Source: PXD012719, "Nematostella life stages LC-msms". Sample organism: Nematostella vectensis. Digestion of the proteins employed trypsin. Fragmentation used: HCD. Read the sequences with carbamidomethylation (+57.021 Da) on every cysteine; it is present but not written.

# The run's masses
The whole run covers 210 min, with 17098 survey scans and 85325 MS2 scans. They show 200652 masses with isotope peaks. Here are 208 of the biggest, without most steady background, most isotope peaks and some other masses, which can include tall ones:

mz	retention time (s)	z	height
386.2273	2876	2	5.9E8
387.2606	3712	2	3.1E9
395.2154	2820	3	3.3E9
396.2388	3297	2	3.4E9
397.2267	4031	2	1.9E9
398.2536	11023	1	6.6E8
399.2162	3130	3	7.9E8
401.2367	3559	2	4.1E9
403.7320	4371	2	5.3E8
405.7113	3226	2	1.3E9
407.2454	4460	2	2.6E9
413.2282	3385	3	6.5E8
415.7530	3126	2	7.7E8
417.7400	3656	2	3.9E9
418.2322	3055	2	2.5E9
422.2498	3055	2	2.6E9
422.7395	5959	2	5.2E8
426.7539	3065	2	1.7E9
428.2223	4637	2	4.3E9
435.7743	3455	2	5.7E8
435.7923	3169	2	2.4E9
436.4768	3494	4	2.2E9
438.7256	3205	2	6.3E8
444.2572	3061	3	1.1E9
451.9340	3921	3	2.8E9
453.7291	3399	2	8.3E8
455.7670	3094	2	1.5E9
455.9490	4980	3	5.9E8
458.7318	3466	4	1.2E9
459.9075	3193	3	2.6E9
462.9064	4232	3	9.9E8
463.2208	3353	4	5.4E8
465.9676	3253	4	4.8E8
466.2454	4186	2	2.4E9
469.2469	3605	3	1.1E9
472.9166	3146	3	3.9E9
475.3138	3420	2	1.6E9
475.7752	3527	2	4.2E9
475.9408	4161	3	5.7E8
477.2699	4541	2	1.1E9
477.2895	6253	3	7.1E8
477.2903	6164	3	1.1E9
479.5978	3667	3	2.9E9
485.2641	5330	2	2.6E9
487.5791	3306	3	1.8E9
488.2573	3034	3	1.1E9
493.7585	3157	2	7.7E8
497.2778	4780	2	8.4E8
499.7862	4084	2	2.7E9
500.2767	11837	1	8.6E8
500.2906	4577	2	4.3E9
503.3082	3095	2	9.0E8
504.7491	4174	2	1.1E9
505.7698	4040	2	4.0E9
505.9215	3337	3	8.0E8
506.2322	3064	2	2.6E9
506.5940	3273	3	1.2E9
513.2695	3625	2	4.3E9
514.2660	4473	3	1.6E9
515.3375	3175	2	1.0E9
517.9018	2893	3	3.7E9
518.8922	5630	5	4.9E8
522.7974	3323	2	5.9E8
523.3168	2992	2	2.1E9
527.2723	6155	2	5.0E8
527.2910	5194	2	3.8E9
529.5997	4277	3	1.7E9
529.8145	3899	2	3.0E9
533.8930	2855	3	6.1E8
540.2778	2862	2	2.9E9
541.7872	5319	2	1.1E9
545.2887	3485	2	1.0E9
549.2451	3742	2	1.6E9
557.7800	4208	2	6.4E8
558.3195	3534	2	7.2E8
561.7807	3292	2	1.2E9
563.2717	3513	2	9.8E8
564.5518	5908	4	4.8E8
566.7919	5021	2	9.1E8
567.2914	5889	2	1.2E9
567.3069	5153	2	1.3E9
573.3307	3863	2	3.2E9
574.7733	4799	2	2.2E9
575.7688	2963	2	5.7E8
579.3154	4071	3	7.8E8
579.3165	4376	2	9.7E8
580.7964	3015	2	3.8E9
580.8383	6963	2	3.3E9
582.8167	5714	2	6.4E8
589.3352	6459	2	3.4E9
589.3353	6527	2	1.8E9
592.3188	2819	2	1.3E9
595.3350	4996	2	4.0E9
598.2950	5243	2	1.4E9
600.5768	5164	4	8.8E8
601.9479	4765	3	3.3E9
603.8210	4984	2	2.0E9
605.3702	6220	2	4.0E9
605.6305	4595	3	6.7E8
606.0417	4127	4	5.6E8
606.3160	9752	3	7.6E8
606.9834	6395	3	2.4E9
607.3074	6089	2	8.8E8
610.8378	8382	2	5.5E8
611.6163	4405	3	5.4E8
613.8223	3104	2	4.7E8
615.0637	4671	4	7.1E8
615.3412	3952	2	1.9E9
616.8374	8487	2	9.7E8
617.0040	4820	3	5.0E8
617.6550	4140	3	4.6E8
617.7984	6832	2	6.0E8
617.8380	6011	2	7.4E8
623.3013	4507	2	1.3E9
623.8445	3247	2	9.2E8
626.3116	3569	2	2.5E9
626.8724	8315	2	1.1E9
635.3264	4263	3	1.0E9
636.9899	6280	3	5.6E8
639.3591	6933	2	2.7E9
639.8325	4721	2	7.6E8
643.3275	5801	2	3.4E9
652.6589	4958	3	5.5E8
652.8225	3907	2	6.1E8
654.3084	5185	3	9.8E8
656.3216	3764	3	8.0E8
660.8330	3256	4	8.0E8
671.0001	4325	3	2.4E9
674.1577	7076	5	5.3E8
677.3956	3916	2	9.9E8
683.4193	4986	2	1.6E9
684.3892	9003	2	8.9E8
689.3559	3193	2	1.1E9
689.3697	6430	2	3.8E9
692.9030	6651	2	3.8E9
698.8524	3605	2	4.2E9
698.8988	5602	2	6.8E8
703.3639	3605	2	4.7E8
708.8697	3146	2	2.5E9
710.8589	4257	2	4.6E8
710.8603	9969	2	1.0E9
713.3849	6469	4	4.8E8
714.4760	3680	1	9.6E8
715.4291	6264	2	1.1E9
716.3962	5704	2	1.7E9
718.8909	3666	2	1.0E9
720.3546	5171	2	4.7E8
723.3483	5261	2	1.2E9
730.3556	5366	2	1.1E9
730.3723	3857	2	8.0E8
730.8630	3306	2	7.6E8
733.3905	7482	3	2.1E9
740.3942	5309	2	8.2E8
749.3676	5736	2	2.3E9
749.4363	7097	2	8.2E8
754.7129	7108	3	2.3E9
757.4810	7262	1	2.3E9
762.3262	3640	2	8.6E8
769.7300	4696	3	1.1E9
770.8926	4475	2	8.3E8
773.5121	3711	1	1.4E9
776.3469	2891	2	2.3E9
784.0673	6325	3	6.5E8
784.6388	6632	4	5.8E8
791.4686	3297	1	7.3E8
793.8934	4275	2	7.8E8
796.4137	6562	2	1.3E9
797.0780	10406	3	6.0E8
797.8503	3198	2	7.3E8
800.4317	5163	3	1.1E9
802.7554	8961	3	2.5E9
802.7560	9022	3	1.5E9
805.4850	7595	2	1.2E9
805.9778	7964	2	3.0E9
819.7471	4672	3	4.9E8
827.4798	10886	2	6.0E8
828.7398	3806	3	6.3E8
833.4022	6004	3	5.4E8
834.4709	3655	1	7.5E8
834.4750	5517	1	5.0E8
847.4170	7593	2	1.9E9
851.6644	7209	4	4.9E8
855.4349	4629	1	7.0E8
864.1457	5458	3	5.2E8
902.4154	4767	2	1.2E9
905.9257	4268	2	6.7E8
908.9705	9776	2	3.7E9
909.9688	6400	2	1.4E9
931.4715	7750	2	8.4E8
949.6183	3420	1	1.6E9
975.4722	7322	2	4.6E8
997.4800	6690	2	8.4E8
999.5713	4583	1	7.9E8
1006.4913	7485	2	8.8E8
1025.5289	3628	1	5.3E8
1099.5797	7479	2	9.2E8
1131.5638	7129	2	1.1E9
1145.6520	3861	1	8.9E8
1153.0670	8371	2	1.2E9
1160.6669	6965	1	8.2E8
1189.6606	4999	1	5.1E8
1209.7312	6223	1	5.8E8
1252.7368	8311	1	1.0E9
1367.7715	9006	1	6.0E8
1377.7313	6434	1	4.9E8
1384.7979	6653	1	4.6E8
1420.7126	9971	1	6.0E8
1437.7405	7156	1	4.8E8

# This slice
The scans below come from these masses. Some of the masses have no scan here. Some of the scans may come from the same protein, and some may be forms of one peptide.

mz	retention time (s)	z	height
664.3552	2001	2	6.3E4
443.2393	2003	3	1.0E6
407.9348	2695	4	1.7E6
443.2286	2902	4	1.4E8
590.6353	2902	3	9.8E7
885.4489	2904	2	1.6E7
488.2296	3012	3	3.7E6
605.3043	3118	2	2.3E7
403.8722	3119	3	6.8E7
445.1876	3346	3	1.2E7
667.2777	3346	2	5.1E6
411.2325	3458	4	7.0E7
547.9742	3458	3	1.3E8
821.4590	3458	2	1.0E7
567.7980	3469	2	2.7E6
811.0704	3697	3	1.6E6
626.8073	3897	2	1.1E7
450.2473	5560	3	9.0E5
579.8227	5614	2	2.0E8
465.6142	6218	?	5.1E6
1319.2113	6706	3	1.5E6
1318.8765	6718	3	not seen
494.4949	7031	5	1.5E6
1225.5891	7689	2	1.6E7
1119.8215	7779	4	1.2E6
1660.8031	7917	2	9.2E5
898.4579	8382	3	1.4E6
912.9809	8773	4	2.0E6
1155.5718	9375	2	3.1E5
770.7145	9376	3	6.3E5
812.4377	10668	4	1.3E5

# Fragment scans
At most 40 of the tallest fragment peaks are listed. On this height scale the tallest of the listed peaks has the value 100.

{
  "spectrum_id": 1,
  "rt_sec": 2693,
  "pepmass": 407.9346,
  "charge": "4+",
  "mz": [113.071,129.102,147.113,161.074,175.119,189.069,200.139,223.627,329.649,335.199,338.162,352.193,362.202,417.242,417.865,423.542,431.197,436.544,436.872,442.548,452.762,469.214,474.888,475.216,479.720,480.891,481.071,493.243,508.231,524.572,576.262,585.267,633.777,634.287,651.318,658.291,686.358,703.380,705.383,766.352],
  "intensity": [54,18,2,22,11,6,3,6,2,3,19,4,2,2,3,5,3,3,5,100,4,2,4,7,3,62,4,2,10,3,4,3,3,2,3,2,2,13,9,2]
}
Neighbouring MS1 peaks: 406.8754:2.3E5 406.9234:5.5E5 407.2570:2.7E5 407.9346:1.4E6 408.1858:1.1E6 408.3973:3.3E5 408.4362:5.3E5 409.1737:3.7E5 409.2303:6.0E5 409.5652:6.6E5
Suggested sequence: GMDGPRGPGEGGDRDR
Est. probability: 99%
From: Plectin/eS10 N-terminal domain-containing protein (NEMVEDRAFT_v1g239161, A7RLM9)
Fragment annotation: a_2 (161.074) | y_1 (175.119) | b_2 (189.069) | y_3^2 (223.627) | y_6-NH3^2 (329.649) | y_6^2 (338.162) | y_12^3 (423.542) | y_8^2 (431.197) | y_13^3 (442.548) | y_9^2 (479.720) | y_14^3 (480.891) | y_10^2 (508.231) | y_15^3 (524.572) | y_6-NH3 (658.291)

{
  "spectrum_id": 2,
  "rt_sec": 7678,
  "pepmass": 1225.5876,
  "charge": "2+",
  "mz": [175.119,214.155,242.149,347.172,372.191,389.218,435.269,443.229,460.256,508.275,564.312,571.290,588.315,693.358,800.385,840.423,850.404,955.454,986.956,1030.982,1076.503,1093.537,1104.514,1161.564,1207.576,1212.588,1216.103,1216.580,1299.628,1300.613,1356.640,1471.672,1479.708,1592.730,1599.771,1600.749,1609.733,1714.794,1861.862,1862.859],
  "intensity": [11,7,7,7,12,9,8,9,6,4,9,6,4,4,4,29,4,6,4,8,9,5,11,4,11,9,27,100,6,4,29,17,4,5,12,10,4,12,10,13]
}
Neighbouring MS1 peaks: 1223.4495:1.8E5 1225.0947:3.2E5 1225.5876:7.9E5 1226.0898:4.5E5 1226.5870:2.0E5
Suggested sequence: QLFAQFDKDGSGSLDFEEFLR via the M+1 peak
Est. probability: 90%
From: EF-hand domain-containing protein (NEMVEDRAFT_v1g131227, A7STK5)
Fragment annotation: y_1 (175.119) | a_2 (214.155) | b_2 (242.149) | internal-FAQ (347.172) | b_3-NH3 (372.191) | b_3 (389.218) | y_3 (435.269) | b_4-NH3 (443.229) | b_4 (460.256) | y_4 (564.312) | b_5-NH3 (571.290) | b_5 (588.315) | y_5 (693.358) | y_14^2 (800.385) | y_6 (840.423) | b_7 (850.404) | y_7 (955.454) | y_17-NH3^2 (986.956) | y_18^2 (1030.982) | b_9-NH3 (1076.503) | b_9 (1093.537) | y_19^2 (1104.514) | y_10 (1212.588) | precursor-NH3^2 (1216.580) | y_11 (1299.628) | y_12 (1356.640) | y_13 (1471.672) | b_15-NH3 (1592.730) | y_14 (1599.771) | b_15 (1609.733) | y_15 (1714.794) | y_16 (1861.862) | y_16+i (1862.859)

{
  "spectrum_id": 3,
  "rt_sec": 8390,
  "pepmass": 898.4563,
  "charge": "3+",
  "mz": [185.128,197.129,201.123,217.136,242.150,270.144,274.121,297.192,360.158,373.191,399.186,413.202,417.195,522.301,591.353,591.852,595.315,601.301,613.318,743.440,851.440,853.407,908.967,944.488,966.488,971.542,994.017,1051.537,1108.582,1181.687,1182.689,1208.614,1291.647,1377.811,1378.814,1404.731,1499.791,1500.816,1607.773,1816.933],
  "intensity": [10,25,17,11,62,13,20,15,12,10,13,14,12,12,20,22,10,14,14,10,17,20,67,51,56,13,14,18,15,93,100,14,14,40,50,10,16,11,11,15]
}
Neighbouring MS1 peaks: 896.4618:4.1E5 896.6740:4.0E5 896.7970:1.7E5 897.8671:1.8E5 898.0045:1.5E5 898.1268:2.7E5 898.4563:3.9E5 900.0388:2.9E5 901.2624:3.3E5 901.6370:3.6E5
Suggested sequence: unidentified

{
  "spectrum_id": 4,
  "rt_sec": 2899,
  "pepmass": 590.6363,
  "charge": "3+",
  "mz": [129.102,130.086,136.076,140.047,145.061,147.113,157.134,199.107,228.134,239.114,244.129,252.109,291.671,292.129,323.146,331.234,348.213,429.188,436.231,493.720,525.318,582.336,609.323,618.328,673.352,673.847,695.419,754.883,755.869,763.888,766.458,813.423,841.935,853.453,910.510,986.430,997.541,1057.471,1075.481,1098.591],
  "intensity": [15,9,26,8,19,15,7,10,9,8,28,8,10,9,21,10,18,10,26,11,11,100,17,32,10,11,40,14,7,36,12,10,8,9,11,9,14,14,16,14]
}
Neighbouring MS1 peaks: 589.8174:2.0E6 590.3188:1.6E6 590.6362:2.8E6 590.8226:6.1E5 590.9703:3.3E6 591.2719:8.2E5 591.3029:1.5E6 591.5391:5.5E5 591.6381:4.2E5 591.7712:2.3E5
Suggested sequence: SGVYQHTSGSALGGHAIK
Est. probability: 99%
From: Peptidase C1A papain C-terminal domain-containing protein (NEMVEDRAFT_v1g191860, A7SNX0)
Fragment annotation: y_1-H2O (129.102) | y_1-NH3 (130.086) | Imm-Y (136.076) | b_2 (145.061) | y_1 (147.113) | internal-LGG (228.134) | internal-HT (239.114) | b_3 (244.129) | internal-GGH (252.109) | y_6^2 (291.671) | internal-YQ (292.129) | internal-GGHA (323.146) | y_3 (331.234) | y_7^2 (348.213) | internal-YQH (429.188) | b_10-H2O^2 (493.720) | y_5 (525.318) | y_6 (582.336) | y_13-H2O^2 (609.323) | y_13^2 (618.328) | y_14-H2O^2 (673.352) | y_14-NH3^2 (673.847) | y_7 (695.419) | y_15-H2O^2 (754.883) | y_15^2 (763.888) | y_8 (766.458) | y_16^2 (813.423) | y_17^2 (841.935) | y_10 (910.510) | b_10-H2O (986.430) | y_11 (997.541) | b_11-H2O (1057.471) | b_11 (1075.481) | y_12 (1098.591)

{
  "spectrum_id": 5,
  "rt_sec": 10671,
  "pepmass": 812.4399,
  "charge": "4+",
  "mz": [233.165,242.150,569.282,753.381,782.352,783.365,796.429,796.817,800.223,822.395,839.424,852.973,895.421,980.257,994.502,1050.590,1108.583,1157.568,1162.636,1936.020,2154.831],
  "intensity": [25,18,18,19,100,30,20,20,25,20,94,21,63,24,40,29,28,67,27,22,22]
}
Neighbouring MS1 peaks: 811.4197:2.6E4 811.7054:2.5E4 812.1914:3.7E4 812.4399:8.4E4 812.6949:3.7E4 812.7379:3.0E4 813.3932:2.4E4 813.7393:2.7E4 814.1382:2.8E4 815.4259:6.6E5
Suggested sequence: LFYTSNIPIILQSALVSNIYVISQMMSAK via the M+2 peak
Est. probability: 55%
From: Translocon Sec61/SecY plug domain-containing protein (NEMVEDRAFT_v1g190623, A7SJW4), if the peptide is right
Fragment annotation: a_2 (233.165) | internal-LQ (242.150) | y_7 (782.352) | b_7-NH3 (822.395) | b_7 (839.424) | y_8 (895.421) | y_9 (994.502) | y_10 (1157.568) | b_10 (1162.636)

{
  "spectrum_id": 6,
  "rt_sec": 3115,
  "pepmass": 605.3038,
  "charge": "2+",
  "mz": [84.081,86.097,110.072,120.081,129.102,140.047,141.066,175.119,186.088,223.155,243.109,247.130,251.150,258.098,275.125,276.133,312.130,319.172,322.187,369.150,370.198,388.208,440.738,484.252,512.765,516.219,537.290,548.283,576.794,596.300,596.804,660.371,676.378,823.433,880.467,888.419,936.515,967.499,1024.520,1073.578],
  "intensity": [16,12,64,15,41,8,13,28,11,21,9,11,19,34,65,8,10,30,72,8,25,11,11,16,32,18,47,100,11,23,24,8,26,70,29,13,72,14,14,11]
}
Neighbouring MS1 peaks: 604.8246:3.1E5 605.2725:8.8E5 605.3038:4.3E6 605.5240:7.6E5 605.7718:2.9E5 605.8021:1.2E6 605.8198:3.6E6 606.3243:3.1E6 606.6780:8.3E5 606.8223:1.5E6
Suggested sequence: GGAGSGFKPEFR
Est. probability: 99%
From: Plectin/eS10 N-terminal domain-containing protein (NEMVEDRAFT_v1g239161, A7RLM9)
Fragment annotation: Imm-K-NH3 (84.081) | Imm-F (120.081) | y_1 (175.119) | b_3 (186.088) | b_4 (243.109) | b_5-H2O (312.130) | y_2 (322.187) | b_6-H2O (369.150) | y_7^2 (440.738) | y_8^2 (484.252) | y_9^2 (512.765) | b_7-H2O (516.219) | y_4 (548.283) | y_11^2 (576.794) | precursor-H2O^2 (596.300) | precursor-H2O^2+i (596.804) | y_5 (676.378) | y_7 (880.467) | b_10 (888.419) | y_8 (967.499) | y_9 (1024.520)

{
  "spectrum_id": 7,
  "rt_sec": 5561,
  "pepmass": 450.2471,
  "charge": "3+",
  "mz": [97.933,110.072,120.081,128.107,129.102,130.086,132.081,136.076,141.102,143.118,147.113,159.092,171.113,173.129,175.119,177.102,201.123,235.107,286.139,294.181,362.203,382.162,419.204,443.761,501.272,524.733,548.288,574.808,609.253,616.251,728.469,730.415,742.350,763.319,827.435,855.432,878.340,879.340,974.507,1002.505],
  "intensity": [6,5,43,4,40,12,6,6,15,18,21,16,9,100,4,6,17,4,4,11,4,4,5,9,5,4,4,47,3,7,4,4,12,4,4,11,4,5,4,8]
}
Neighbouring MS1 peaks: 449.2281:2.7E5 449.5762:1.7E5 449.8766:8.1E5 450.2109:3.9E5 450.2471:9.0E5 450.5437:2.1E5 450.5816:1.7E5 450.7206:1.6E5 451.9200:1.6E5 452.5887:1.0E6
Suggested sequence: SLFDRPPELFK
Est. probability: 99%
From: Uncharacterized protein (NEMVEDRAFT_v1g53549, A7S1E7)
Fragment annotation: Imm-F (120.081) | y_1-H2O (129.102) | y_1-NH3 (130.086) | y_1 (147.113) | a_2 (173.129) | b_2 (201.123) | y_2 (294.181) | internal-FDR (419.204) | y_7^2 (443.761) | y_8^2 (501.272) | y_9^2 (574.808) | y_6 (730.415)

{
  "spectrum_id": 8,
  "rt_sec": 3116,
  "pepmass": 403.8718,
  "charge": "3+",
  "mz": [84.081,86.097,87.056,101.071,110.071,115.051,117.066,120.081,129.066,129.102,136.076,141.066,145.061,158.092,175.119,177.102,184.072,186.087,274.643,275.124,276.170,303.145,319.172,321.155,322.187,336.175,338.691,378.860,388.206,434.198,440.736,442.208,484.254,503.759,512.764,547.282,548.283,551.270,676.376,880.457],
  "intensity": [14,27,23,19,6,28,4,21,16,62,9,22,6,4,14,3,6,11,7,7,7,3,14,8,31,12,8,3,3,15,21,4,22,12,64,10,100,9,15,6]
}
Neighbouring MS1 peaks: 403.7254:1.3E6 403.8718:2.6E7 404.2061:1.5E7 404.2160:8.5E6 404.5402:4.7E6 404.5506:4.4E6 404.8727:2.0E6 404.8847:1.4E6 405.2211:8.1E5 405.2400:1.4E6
Same neutral mass as scan 6, in a different charge state and at about the same time. The peaks in common include that scan's b_3, y_1, y_2, y_4, y_5, y_7^2, y_8^2 and y_9^2.
Suggested sequence: GGAGSGFKPEFR
Est. probability: 99%
From: Plectin/eS10 N-terminal domain-containing protein (NEMVEDRAFT_v1g239161, A7RLM9)
Fragment annotation: Imm-K-NH3 (84.081) | a_2 (87.056) | internal-GA-CO (101.071) | b_2 (115.051) | internal-GS-CO (117.066) | Imm-F (120.081) | internal-GA (129.066) | internal-GS (145.061) | a_3 (158.092) | y_1 (175.119) | b_3 (186.087) | y_4^2 (274.643) | internal-FK (276.170) | y_2 (322.187) | y_5^2 (338.691) | y_3-NH3 (434.198) | y_7^2 (440.736) | y_8^2 (484.254) | y_9-H2O^2 (503.759) | y_9^2 (512.764) | y_4 (548.283) | y_5 (676.376)

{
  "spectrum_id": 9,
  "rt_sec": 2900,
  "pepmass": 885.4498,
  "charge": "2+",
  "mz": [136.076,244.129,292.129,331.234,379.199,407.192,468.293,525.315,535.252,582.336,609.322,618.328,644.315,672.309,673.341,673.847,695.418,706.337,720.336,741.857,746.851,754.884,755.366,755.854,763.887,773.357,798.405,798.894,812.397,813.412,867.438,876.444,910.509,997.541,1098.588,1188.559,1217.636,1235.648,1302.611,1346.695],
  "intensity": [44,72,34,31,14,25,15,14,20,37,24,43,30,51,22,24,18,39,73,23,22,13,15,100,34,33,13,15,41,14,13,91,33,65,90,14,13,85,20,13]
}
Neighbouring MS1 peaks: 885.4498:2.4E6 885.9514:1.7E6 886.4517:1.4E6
Same neutral mass as scan 4, at another charge and at about the same time. The peaks in common include that scan's y_5, y_6, y_7, y_10, y_11, y_12, y_13^2 and y_15^2.
Suggested sequence: SGVYQHTSGSALGGHAIK
Est. probability: 99%
From: Peptidase C1A papain C-terminal domain-containing protein (NEMVEDRAFT_v1g191860, A7SNX0)
Fragment annotation: Imm-Y (136.076) | b_3 (244.129) | internal-YQ (292.129) | y_3 (331.234) | a_4 (379.199) | b_4 (407.192) | y_4 (468.293) | y_5 (525.315) | b_5 (535.252) | y_6 (582.336) | y_13-H2O^2 (609.322) | y_13^2 (618.328) | a_6 (644.315) | b_6 (672.309) | y_14-NH3^2 (673.847) | y_7 (695.418) | b_15^2 (720.336) | b_16-H2O^2 (746.851) | y_15-H2O^2 (754.884) | b_16^2 (755.854) | y_15^2 (763.887) | b_7 (773.357) | b_17^2 (812.397) | precursor-H2O^2 (876.444) | y_10 (910.509) | y_11 (997.541) | y_12 (1098.588) | b_12 (1188.559) | y_13-H2O (1217.636) | y_13 (1235.648) | b_14 (1302.611)

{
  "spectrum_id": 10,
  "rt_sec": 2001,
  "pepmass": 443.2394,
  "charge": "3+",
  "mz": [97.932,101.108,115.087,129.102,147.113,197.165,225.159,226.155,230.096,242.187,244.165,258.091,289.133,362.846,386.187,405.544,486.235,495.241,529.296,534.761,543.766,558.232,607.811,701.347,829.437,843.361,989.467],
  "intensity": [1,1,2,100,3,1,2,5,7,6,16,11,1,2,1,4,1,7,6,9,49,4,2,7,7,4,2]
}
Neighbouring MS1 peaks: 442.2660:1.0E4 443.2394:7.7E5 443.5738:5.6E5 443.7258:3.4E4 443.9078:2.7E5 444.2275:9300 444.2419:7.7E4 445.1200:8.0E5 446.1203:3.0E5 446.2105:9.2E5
Suggested sequence: LKPCKGDSPTPK
Est. probability: 99%
From: Peptidase C1A papain C-terminal domain-containing protein (NEMVEDRAFT_v1g191860, A7SNX0)
Fragment annotation: Imm-K (101.108) | y_1-H2O (129.102) | y_1 (147.113) | b_2-NH3 (225.159) | y_2-H2O (226.155) | internal-PC-CO (230.096) | b_2 (242.187) | y_2 (244.165) | internal-PC (258.091) | internal-CK (289.133) | y_10^3 (362.846) | internal-KPC (386.187) | y_11^3 (405.544) | y_9-H2O^2 (486.235) | y_9^2 (495.241) | y_5 (529.296) | y_10-H2O^2 (534.761) | y_10^2 (543.766) | internal-PCKGD (558.232) | y_11^2 (607.811) | y_7 (701.347) | y_8 (829.437) | y_9 (989.467)

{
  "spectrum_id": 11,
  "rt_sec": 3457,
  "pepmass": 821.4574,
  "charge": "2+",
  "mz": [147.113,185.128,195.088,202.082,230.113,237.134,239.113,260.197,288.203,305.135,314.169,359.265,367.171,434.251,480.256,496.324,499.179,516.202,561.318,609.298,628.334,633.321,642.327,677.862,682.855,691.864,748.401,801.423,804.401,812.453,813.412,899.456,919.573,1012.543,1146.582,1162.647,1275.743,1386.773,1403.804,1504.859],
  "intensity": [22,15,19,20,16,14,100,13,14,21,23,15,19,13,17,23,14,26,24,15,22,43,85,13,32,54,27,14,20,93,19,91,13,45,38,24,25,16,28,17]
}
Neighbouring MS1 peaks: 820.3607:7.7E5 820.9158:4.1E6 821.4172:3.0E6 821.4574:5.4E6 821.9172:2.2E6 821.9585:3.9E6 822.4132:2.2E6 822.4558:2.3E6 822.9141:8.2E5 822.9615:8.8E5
Suggested sequence: HTQIENVPNLHVIK
Est. probability: 99%
From: Plectin/eS10 N-terminal domain-containing protein (NEMVEDRAFT_v1g239161, A7RLM9)
Fragment annotation: y_1 (147.113) | internal-TQ (230.113) | internal-HV (237.134) | b_2 (239.113) | y_2 (260.197) | y_3 (359.265) | b_3 (367.171) | b_4 (480.256) | y_4 (496.324) | internal-PNLHV (561.318) | b_5 (609.298) | b_11-H2O^2 (633.321) | b_11^2 (642.327) | b_12-H2O^2 (682.855) | b_12^2 (691.864) | b_13^2 (748.401) | b_7-H2O (804.401) | precursor-H2O^2 (812.453) | y_8 (919.573) | b_10 (1146.582) | y_10 (1162.647) | y_11 (1275.743) | y_12-NH3 (1386.773) | y_12 (1403.804) | y_13 (1504.859)

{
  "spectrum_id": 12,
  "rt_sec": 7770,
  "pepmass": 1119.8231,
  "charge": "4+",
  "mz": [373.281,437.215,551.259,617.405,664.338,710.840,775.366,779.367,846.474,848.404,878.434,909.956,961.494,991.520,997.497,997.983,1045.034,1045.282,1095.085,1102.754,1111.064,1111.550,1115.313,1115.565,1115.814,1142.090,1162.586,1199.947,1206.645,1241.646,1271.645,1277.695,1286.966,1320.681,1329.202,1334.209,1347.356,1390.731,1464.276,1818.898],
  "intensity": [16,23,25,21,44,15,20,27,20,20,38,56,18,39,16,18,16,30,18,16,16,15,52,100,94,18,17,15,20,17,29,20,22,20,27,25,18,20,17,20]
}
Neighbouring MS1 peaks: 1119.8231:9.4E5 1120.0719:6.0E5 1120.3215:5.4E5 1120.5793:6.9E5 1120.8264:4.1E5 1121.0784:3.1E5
Suggested sequence: LGEHNIDVLEGNEQFINAAKIITHPNFNGNTLDNDIMLIK via the M+1 peak
Est. probability: 90%
From: Trypsin (P00761, Sus scrofa), a common contaminant
Fragment annotation: y_3 (373.281) | b_4 (437.215) | b_5 (551.259) | y_5 (617.405) | b_6 (664.338) | b_13^2 (710.840) | b_7 (779.367) | y_7 (846.474) | b_15^2 (848.404) | b_8 (878.434) | y_16^2 (909.956) | y_8 (961.494) | b_9 (991.520) | b_18^2 (997.497) | precursor-NH3^4 (1115.313) | precursor-NH3^4+i (1115.565) | precursor-NH3^4+2i (1115.814) | y_20^2 (1142.090) | y_32^3 (1199.947) | y_22^2 (1241.646) | y_11-H2O (1271.645) | b_35^3 (1286.966) | b_24-NH3^2 (1320.681) | b_24^2 (1329.202) | y_24^2 (1334.209) | y_25^2 (1390.731) | y_26^2 (1464.276) | y_16 (1818.898)

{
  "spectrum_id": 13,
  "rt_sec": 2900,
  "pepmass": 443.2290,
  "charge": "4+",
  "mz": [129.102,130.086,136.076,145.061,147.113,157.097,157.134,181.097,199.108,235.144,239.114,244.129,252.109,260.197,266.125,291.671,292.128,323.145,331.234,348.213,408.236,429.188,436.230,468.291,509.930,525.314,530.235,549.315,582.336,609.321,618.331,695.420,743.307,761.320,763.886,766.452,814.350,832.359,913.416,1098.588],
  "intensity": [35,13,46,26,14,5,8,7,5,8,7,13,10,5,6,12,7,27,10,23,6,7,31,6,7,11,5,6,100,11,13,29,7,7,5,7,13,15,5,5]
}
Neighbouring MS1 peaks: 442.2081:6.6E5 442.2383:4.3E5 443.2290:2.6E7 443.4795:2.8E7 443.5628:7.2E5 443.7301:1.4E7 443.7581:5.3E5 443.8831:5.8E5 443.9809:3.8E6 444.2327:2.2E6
Same neutral mass as scan 4, at another charge and at about the same time. Shared peaks include scan 4's y_6, y_6^2, y_7, y_7^2, y_8, y_12, y_13^2 and y_15^2.
Suggested sequence: SGVYQHTSGSALGGHAIK
Est. probability: 99%
From: Peptidase C1A papain C-terminal domain-containing protein (NEMVEDRAFT_v1g191860, A7SNX0)
Fragment annotation: y_1-H2O (129.102) | y_1-NH3 (130.086) | Imm-Y (136.076) | b_2 (145.061) | y_1 (147.113) | internal-GV (157.097) | internal-HT (239.114) | b_3 (244.129) | internal-GGH (252.109) | y_2 (260.197) | internal-QH (266.125) | y_6^2 (291.671) | internal-YQ (292.128) | internal-GGHA (323.145) | y_3 (331.234) | y_7^2 (348.213) | internal-YQH (429.188) | y_4 (468.291) | y_5 (525.314) | internal-YQHT (530.235) | y_6 (582.336) | y_13-H2O^2 (609.321) | y_13^2 (618.331) | y_7 (695.420) | y_15^2 (763.886) | y_8 (766.452) | y_12 (1098.588)

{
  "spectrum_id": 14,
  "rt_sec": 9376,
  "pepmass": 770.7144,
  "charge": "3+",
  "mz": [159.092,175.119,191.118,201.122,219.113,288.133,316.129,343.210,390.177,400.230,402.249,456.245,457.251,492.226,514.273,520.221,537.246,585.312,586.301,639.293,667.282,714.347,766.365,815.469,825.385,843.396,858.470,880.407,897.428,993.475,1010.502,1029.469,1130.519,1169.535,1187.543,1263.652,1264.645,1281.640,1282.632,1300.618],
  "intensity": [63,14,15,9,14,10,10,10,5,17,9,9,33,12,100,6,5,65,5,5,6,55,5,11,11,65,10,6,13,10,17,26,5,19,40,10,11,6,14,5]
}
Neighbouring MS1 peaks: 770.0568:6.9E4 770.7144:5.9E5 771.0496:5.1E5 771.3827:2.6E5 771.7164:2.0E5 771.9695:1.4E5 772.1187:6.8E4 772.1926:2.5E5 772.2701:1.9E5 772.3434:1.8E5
Suggested sequence: FAGNFFVNLLGTWEEAGGGPAR
Est. probability: 99%
From: Translocon Sec61/SecY plug domain-containing protein (NEMVEDRAFT_v1g190623, A7SJW4)
Fragment annotation: Imm-W (159.092) | y_1 (175.119) | a_2 (191.118) | b_2 (219.113) | internal-TW (288.133) | internal-WE (316.129) | y_3 (343.210) | b_4 (390.177) | y_4 (400.230) | y_5 (457.251) | y_6 (514.273) | b_5-NH3 (520.221) | b_5 (537.246) | y_7 (585.312) | b_6-NH3 (667.282) | y_8 (714.347) | b_7-NH3 (766.365) | y_9-H2O (825.385) | y_9 (843.396) | b_8-NH3 (880.407) | b_8 (897.428) | b_9-NH3 (993.475) | b_9 (1010.502) | y_10 (1029.469) | y_11 (1130.519) | y_12-H2O (1169.535) | y_12 (1187.543) | b_12-H2O (1263.652) | b_12-NH3 (1264.645) | y_13-H2O (1282.632) | y_13 (1300.618)

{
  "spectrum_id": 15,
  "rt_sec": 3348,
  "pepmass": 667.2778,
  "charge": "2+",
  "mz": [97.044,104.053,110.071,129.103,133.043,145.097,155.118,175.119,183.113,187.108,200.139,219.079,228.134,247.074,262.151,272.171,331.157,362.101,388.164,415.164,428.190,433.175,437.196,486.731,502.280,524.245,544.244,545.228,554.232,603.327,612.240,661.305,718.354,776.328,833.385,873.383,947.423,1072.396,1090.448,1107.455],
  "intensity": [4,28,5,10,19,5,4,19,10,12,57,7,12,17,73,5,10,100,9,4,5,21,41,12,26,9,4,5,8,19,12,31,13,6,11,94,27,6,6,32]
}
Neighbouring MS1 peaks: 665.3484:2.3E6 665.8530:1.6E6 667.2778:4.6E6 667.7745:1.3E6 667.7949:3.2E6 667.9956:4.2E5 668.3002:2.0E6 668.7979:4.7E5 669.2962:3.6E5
Suggested sequence: MDDVPDHFDSR
Est. probability: 99%
From: Peptidase C1A papain C-terminal domain-containing protein (NEMVEDRAFT_v1g191860, A7SNX0)
Fragment annotation: Imm-M (104.053) | Imm-H (110.071) | y_1 (175.119) | a_2 (219.079) | b_2 (247.074) | y_2 (262.151) | y_5^2 (331.157) | b_3 (362.101) | y_7-H2O^2 (428.190) | y_7^2 (437.196) | y_8^2 (486.731) | y_4 (524.245) | y_9^2 (544.244) | internal-PDHFD (612.240) | y_5 (661.305) | y_6 (776.328) | y_7 (873.383) | b_9 (1072.396)
Apparently also in the isolation window: NLCNDDTPMVR (2+, m/z 667.79): b_2 (228.134) | b_3 (388.164) | y_4 (502.280) | y_5 (603.327) | y_6 (718.354) | y_7 (833.385) | y_8 (947.423) | y_9 (1107.455)

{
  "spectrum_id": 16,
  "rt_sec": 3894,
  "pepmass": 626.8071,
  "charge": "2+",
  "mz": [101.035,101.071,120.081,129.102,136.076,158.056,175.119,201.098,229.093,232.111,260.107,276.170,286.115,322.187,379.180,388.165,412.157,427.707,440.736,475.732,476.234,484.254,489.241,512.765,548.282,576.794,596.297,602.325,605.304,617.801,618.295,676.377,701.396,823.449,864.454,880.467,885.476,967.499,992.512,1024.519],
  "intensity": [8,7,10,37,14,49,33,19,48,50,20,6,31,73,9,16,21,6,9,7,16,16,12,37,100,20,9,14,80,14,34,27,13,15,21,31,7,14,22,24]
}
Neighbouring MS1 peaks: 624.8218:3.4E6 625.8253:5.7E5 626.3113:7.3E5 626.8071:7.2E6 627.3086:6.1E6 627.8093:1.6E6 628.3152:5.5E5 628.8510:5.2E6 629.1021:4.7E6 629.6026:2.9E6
Relative to scan 8, this peptide measures about 43.01 Da heavier. Shared peaks include that scan's y_1, y_2, y_4, y_5, y_7^2, y_8^2 and y_9^2. Moved by the same mass: that scan's b_2 to 158.056, b_3 to 229.093.
Suggested sequence: (carb)-GGAGSGFKPEFR
Est. probability: 90%
From: Plectin/eS10 N-terminal domain-containing protein (NEMVEDRAFT_v1g239161, A7RLM9)
Fragment annotation: b_1 (101.035) | Imm-F (120.081) | b_2 (158.056) | y_1 (175.119) | a_3 (201.098) | b_3 (229.093) | internal-FK (276.170) | b_4 (286.115) | y_2 (322.187) | b_6-H2O (412.157) | y_7^2 (440.736) | y_8^2 (484.254) | y_9^2 (512.765) | y_4 (548.282) | y_11^2 (576.794) | precursor-H2O^2 (617.801) | precursor-NH3^2 (618.295) | y_5 (676.377) | y_6 (823.449) | y_7 (880.467) | y_8 (967.499) | y_9 (1024.519)

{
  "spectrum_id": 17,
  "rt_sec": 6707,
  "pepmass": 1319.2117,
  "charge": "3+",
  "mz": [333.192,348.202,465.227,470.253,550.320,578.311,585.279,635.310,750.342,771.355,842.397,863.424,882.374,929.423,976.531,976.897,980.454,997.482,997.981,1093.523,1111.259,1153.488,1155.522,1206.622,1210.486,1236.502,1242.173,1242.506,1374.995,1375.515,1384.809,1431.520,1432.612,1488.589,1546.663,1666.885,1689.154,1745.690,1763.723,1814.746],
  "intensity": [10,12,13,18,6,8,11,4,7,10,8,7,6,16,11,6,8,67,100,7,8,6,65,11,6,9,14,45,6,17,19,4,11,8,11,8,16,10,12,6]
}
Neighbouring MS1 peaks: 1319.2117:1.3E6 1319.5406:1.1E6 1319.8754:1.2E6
Suggested sequence: VMPHISAEDLLSCCETCGMGCNGGYPESAWDHWK via the M+1 peak
Est. probability: 90%
From: Peptidase C1A papain C-terminal domain-containing protein (NEMVEDRAFT_v1g191860, A7SNX0)
Fragment annotation: y_2 (333.192) | internal-PHI (348.202) | b_4 (465.227) | y_3 (470.253) | a_5 (550.320) | b_5 (578.311) | y_4 (585.279) | internal-PHISAE (635.310) | y_5 (771.355) | y_6 (842.397) | y_15^2 (882.374) | y_7 (929.423) | b_9 (980.454) | b_10 (1093.523) | y_9 (1155.522) | b_11 (1206.622) | y_32^3 (1242.173) | y_32^3+i (1242.506) | y_23^2 (1374.995) | y_24^2 (1431.520) | y_12 (1432.612) | y_13 (1546.663) | y_29^2 (1689.154) | y_30^2 (1745.690) | y_15 (1763.723)

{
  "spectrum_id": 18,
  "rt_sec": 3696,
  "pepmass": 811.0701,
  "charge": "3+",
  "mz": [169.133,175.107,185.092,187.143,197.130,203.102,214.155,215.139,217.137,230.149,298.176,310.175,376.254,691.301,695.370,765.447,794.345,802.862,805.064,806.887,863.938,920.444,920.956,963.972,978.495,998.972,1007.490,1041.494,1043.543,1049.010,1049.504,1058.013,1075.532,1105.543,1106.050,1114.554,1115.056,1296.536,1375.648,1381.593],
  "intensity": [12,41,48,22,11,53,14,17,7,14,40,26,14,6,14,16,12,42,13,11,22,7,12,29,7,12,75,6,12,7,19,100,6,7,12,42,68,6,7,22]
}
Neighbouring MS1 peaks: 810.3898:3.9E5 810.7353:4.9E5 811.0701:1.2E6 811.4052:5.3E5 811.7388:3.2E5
Suggested sequence: not identified

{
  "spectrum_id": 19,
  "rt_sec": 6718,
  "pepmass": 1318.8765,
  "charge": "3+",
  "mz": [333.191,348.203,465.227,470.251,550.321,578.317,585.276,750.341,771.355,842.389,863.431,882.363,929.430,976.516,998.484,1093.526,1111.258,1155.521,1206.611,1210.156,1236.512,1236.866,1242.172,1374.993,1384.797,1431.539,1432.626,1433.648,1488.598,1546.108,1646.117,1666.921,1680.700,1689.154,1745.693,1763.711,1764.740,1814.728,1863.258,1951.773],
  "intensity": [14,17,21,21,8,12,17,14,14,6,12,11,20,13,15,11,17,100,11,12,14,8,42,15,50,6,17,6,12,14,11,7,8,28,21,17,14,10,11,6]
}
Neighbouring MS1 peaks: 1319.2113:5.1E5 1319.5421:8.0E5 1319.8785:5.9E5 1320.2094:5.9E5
Suggested sequence: VMPHISAEDLLSCCETCGMGCNGGYPESAWDHWK
Est. probability: 90%
From: Peptidase C1A papain C-terminal domain-containing protein (NEMVEDRAFT_v1g191860, A7SNX0)
Fragment annotation: y_2 (333.191) | internal-PHI (348.203) | b_4 (465.227) | y_3 (470.251) | b_5 (578.317) | y_4 (585.276) | y_5 (771.355) | y_6 (842.389) | y_15^2 (882.363) | y_7 (929.430) | b_10 (1093.526) | y_9 (1155.521) | b_11 (1206.611) | y_32^3 (1242.172) | y_23^2 (1374.993) | y_24^2 (1431.539) | y_12 (1432.626) | y_29^2 (1689.154) | y_30^2 (1745.693) | y_15 (1763.711) | y_17 (1951.773)

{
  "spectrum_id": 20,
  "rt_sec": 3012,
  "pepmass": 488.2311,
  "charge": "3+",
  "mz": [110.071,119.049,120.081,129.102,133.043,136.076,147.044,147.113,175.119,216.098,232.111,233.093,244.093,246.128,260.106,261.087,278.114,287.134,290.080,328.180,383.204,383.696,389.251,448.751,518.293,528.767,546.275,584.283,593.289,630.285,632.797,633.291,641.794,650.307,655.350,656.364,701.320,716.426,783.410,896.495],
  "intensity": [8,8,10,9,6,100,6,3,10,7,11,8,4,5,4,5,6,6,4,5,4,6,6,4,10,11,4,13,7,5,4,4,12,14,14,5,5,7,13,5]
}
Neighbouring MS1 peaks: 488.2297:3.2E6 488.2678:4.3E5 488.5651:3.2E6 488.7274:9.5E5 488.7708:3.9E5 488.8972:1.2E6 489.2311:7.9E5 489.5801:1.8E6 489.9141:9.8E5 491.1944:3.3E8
Suggested sequence: YNECIQHETLR
Est. probability: 99%
From: Ubiquitin-conjugating enzyme E2 Z (NEMVEDRAFT_v1g158438, A7RGR4)
Fragment annotation: Imm-H (110.071) | Imm-C(cam) (133.043) | Imm-Y (136.076) | y_1 (175.119) | internal-NE-CO (216.098) | internal-NE (244.093) | b_2-H2O (260.106) | b_2-NH3 (261.087) | b_2 (278.114) | internal-EC (290.080) | y_5^2 (328.180) | y_6-H2O^2 (383.204) | y_6-NH3^2 (383.696) | y_3 (389.251) | y_7^2 (448.751) | y_4 (518.293) | y_8^2 (528.767) | y_9-H2O^2 (584.283) | y_9^2 (593.289) | y_10-NH3^2 (641.794) | y_10^2 (650.307) | y_5 (655.350) | y_6 (783.410) | y_7 (896.495)

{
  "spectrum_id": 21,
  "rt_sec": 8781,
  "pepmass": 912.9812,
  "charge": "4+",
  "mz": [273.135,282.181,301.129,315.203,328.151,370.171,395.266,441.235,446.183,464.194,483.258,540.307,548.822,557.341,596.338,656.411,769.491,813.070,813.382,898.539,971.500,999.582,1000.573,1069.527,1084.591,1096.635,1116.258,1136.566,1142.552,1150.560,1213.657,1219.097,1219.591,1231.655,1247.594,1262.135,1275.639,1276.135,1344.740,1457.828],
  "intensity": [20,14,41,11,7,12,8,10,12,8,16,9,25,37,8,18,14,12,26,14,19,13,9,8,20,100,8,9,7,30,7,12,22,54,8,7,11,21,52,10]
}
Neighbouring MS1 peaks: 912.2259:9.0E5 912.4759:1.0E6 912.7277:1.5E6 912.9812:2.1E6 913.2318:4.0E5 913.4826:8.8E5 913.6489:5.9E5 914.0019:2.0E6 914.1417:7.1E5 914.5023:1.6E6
Suggested sequence: HYYWNLTNEGITYLRDFLHLPTEIVPATLR via the M+3 peak
Est. probability: 90%
From: Plectin/eS10 N-terminal domain-containing protein (NEMVEDRAFT_v1g239161, A7RLM9)
Fragment annotation: a_2 (273.135) | b_2 (301.129) | internal-PTE (328.151) | internal-LPTE (441.235) | b_3-H2O (446.183) | b_3 (464.194) | y_5-NH3 (540.307) | y_10^2 (548.822) | y_5 (557.341) | y_6 (656.411) | y_7 (769.491) | b_19^3 (813.070) | y_8 (898.539) | y_9 (999.582) | y_10 (1096.635) | b_18^2 (1150.560) | b_19^2 (1219.097) | b_19^2+i (1219.591) | b_20^2 (1275.639) | b_20^2+i (1276.135)

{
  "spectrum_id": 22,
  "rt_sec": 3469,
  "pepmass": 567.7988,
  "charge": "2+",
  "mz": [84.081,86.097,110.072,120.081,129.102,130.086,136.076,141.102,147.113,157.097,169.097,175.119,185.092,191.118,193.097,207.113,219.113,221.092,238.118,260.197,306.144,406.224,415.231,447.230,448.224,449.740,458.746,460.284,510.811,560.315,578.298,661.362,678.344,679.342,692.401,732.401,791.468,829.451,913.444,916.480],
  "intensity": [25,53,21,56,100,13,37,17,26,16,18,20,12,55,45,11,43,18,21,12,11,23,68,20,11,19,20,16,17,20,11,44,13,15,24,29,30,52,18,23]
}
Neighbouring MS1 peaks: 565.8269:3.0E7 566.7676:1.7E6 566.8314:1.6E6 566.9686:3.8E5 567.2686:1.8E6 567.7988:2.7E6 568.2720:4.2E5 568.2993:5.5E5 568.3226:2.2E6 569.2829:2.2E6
Suggested sequence: AFSPATINTGR
Est. probability: 99%
From: Translocon Sec61/SecY plug domain-containing protein (NEMVEDRAFT_v1g190623, A7SJW4)
Fragment annotation: Imm-L/I (86.097) | Imm-F (120.081) | internal-PA-CO (141.102) | internal-SP-CO (157.097) | internal-PA (169.097) | y_1 (175.119) | internal-SP (185.092) | a_2 (191.118) | b_2 (219.113) | b_3 (306.144) | y_8-H2O^2 (406.224) | y_8^2 (415.231) | y_4 (447.230) | y_9-H2O^2 (449.740) | y_9^2 (458.746) | y_5 (560.315) | y_6 (661.362) | y_7 (732.401) | y_8 (829.451) | y_9 (916.480)

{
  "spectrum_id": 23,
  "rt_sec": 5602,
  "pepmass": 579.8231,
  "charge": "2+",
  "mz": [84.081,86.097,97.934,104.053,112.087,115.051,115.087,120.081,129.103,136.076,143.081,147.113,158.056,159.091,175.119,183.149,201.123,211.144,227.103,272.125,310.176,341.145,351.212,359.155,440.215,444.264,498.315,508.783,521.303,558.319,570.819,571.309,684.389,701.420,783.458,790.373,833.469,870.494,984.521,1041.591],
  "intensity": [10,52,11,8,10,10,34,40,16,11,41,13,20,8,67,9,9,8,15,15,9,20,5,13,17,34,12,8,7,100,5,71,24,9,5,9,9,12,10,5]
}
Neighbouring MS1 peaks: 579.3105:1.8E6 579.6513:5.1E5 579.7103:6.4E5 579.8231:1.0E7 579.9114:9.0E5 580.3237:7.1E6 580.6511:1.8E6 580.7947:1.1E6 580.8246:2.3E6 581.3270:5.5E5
Suggested sequence: unidentified

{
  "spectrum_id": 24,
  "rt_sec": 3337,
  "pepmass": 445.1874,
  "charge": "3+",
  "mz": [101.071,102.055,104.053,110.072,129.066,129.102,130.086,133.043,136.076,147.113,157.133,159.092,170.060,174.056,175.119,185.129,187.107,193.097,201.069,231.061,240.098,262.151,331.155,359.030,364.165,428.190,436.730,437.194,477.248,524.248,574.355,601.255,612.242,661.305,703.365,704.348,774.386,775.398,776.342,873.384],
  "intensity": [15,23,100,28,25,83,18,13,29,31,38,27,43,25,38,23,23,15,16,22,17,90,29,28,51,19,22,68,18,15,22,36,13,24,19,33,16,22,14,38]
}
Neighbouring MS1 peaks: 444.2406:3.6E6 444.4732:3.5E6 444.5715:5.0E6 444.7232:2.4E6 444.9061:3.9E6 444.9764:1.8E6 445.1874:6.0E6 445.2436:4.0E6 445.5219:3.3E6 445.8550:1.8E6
Same neutral mass as scan 15, in a different charge state and at about the same time. Recurring here: scan 15's y_1, y_2, y_4, y_5, y_5^2, y_7 and y_7^2.
Suggested sequence: MDDVPDHFDSR
Est. probability: 99%
From: Peptidase C1A papain C-terminal domain-containing protein (NEMVEDRAFT_v1g191860, A7SNX0)
Fragment annotation: Imm-M (104.053) | Imm-H (110.072) | y_1 (175.119) | y_2 (262.151) | y_5^2 (331.155) | y_7-H2O^2 (428.190) | y_7^2 (437.194) | y_4 (524.248) | internal-PDHFD (612.242) | y_5 (661.305) | y_7 (873.384)

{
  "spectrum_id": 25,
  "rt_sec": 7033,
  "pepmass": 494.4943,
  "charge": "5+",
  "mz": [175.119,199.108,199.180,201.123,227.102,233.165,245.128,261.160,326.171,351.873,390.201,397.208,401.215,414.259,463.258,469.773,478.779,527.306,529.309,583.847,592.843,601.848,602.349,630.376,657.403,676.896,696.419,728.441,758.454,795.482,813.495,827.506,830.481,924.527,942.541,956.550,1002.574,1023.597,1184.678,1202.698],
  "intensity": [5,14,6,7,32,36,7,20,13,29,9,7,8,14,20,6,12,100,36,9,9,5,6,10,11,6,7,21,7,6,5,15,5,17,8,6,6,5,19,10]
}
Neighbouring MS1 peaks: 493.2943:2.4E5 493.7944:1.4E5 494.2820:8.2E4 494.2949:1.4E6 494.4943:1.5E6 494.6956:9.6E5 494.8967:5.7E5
Suggested sequence: FLEVLRPFISVLPEVAKPERK via the M+1 peak
Est. probability: 99%
From: Translocon Sec61/SecY plug domain-containing protein (NEMVEDRAFT_v1g190623, A7SJW4)
Fragment annotation: internal-PE-CO (199.108) | internal-IS (201.123) | internal-PE (227.102) | a_2 (233.165) | internal-PF (245.128) | b_2 (261.160) | internal-PEV (326.171) | y_9^3 (351.873) | b_3 (390.201) | internal-PEVA (397.208) | y_7^2 (414.259) | y_8-H2O^2 (469.773) | y_8^2 (478.779) | y_9^2 (527.306) | y_4 (529.309) | y_10^2 (583.847) | b_10-H2O^2 (592.843) | b_10^2 (601.848) | b_5 (602.349) | y_5 (657.403) | y_12^2 (676.896) | y_6 (728.441) | b_6 (758.454) | y_7 (827.506) | y_8 (956.550) | b_8 (1002.574) | b_10-H2O (1184.678) | b_10 (1202.698)

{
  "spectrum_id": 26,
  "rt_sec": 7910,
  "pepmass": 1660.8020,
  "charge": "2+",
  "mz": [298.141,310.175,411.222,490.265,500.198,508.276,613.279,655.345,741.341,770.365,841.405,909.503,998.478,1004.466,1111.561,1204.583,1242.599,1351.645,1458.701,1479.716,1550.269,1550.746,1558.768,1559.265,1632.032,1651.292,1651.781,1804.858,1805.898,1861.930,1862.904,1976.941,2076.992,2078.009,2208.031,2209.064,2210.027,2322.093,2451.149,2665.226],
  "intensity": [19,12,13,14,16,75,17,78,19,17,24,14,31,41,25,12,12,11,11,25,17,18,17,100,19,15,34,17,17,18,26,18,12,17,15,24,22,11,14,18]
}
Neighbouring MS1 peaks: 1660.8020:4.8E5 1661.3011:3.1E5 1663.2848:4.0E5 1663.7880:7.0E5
Suggested sequence: SDPAEIQKEIMTNGPVEGAFTVYADFPTYK via the M+2 peak
Est. probability: 55%
Also possible: SDPAEIQKEIMTN(deam)GPVEGAFTVYADFPTYK via the M+1 peak, 45%
The 1 Da shift has two readings: isotope or deamidation.
From: Peptidase C1A papain C-terminal domain-containing protein (NEMVEDRAFT_v1g191860, A7SNX0)
Fragment annotation for the leading candidate: internal-PAE (298.141) | y_2 (310.175) | y_3 (411.222) | y_4-H2O (490.265) | b_5 (500.198) | y_4 (508.276) | b_6 (613.279) | y_5 (655.345) | b_7 (741.341) | y_6 (770.365) | y_7 (841.405) | b_9 (998.478) | y_8 (1004.466) | b_10 (1111.561) | y_10 (1204.583) | b_11 (1242.599) | y_11 (1351.645) | y_13 (1479.716) | y_28-NH3^2 (1550.269) | y_28^2 (1558.768) | y_28^2+i (1559.265) | precursor-NH3^2 (1651.292) | precursor-NH3^2+i (1651.781) | y_16 (1804.858) | y_19 (2076.992) | y_19+i (2078.009) | y_20 (2208.031)

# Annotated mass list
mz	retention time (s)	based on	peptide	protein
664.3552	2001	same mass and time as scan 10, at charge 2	LKPCKGDSPTPK	Peptidase C1A papain C-terminal domain-containing protein (A7SNX0)
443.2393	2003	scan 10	LKPCKGDSPTPK	Peptidase C1A papain C-terminal domain-containing protein (A7SNX0)
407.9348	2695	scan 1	GMDGPRGPGEGGDRDR	Plectin/eS10 N-terminal domain-containing protein (A7RLM9)
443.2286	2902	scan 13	SGVYQHTSGSALGGHAIK	Peptidase C1A papain C-terminal domain-containing protein (A7SNX0)
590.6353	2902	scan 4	SGVYQHTSGSALGGHAIK	Peptidase C1A papain C-terminal domain-containing protein (A7SNX0)
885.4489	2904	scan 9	SGVYQHTSGSALGGHAIK	Peptidase C1A papain C-terminal domain-containing protein (A7SNX0)
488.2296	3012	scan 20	YNECIQHETLR	Ubiquitin-conjugating enzyme E2 Z (A7RGR4)
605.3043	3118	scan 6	GGAGSGFKPEFR	Plectin/eS10 N-terminal domain-containing protein (A7RLM9)
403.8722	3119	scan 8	GGAGSGFKPEFR	Plectin/eS10 N-terminal domain-containing protein (A7RLM9)
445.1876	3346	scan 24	MDDVPDHFDSR	Peptidase C1A papain C-terminal domain-containing protein (A7SNX0)
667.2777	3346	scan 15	MDDVPDHFDSR	Peptidase C1A papain C-terminal domain-containing protein (A7SNX0)
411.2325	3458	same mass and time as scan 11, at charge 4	HTQIENVPNLHVIK	Plectin/eS10 N-terminal domain-containing protein (A7RLM9)
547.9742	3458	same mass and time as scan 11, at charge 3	HTQIENVPNLHVIK	Plectin/eS10 N-terminal domain-containing protein (A7RLM9)
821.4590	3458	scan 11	HTQIENVPNLHVIK	Plectin/eS10 N-terminal domain-containing protein (A7RLM9)
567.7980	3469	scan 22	AFSPATINTGR	Translocon Sec61/SecY plug domain-containing protein (A7SJW4)
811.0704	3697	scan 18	unassigned	-
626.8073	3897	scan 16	(carb)-GGAGSGFKPEFR	Plectin/eS10 N-terminal domain-containing protein (A7RLM9)
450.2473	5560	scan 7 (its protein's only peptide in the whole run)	SLFDRPPELFK	Uncharacterized protein (A7S1E7) (rests on one peptide)
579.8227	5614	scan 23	unassigned	-
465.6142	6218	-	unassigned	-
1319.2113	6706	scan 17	VMPHISAEDLLSCCETCGMGCNGGYPESAWDHWK via the M+1 peak	Peptidase C1A papain C-terminal domain-containing protein (A7SNX0)
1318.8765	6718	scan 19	VMPHISAEDLLSCCETCGMGCNGGYPESAWDHWK	Peptidase C1A papain C-terminal domain-containing protein (A7SNX0)
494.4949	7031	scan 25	FLEVLRPFISVLPEVAKPERK via the M+1 peak	Translocon Sec61/SecY plug domain-containing protein (A7SJW4)
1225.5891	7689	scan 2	QLFAQFDKDGSGSLDFEEFLR via the M+1 peak	EF-hand domain-containing protein (A7STK5)
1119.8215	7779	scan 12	LGEHNIDVLEGNEQFINAAKIITHPNFNGNTLDNDIMLIK via the M+1 peak	Trypsin (P00761) of Sus scrofa, a contaminant
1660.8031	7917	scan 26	SDPAEIQKEIMTNGPVEGAFTVYADFPTYK via the M+2 peak (uncertain)	Peptidase C1A papain C-terminal domain-containing protein (A7SNX0)
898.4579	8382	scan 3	unassigned	-
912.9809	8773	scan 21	HYYWNLTNEGITYLRDFLHLPTEIVPATLR via the M+3 peak	Plectin/eS10 N-terminal domain-containing protein (A7RLM9)
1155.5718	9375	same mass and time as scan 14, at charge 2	FAGNFFVNLLGTWEEAGGGPAR	Translocon Sec61/SecY plug domain-containing protein (A7SJW4)
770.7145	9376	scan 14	FAGNFFVNLLGTWEEAGGGPAR	Translocon Sec61/SecY plug domain-containing protein (A7SJW4)
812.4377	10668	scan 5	LFYTSNIPIILQSALVSNIYVISQMMSAK via the M+2 peak (uncertain)	Translocon Sec61/SecY plug domain-containing protein (A7SJW4), if the peptide is right

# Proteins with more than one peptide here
- Scans 1, 6, 8, 11, 16 and 21: 4 peptides of Plectin/eS10 N-terminal domain-containing protein (NEMVEDRAFT_v1g239161, A7RLM9). These scans cover residues 32-45, 64-93, 108-123 and 138-149 of its 166 residues.
- Scans 4, 9, 10, 13, 15, 17, 19, 24 and 26: 5 peptides of Peptidase C1A papain C-terminal domain-containing protein (NEMVEDRAFT_v1g191860, A7SNX0). These scans cover residues 1-11, 53-86, 118-129 and 157-204 of its 259 residues.
- Scans 14, 22 and 25: 3 peptides of Translocon Sec61/SecY plug domain-containing protein (NEMVEDRAFT_v1g190623, A7SJW4). These scans cover residues 5-25, 195-205 and 312-333 of its 475 residues. Scan 5 may belong here too.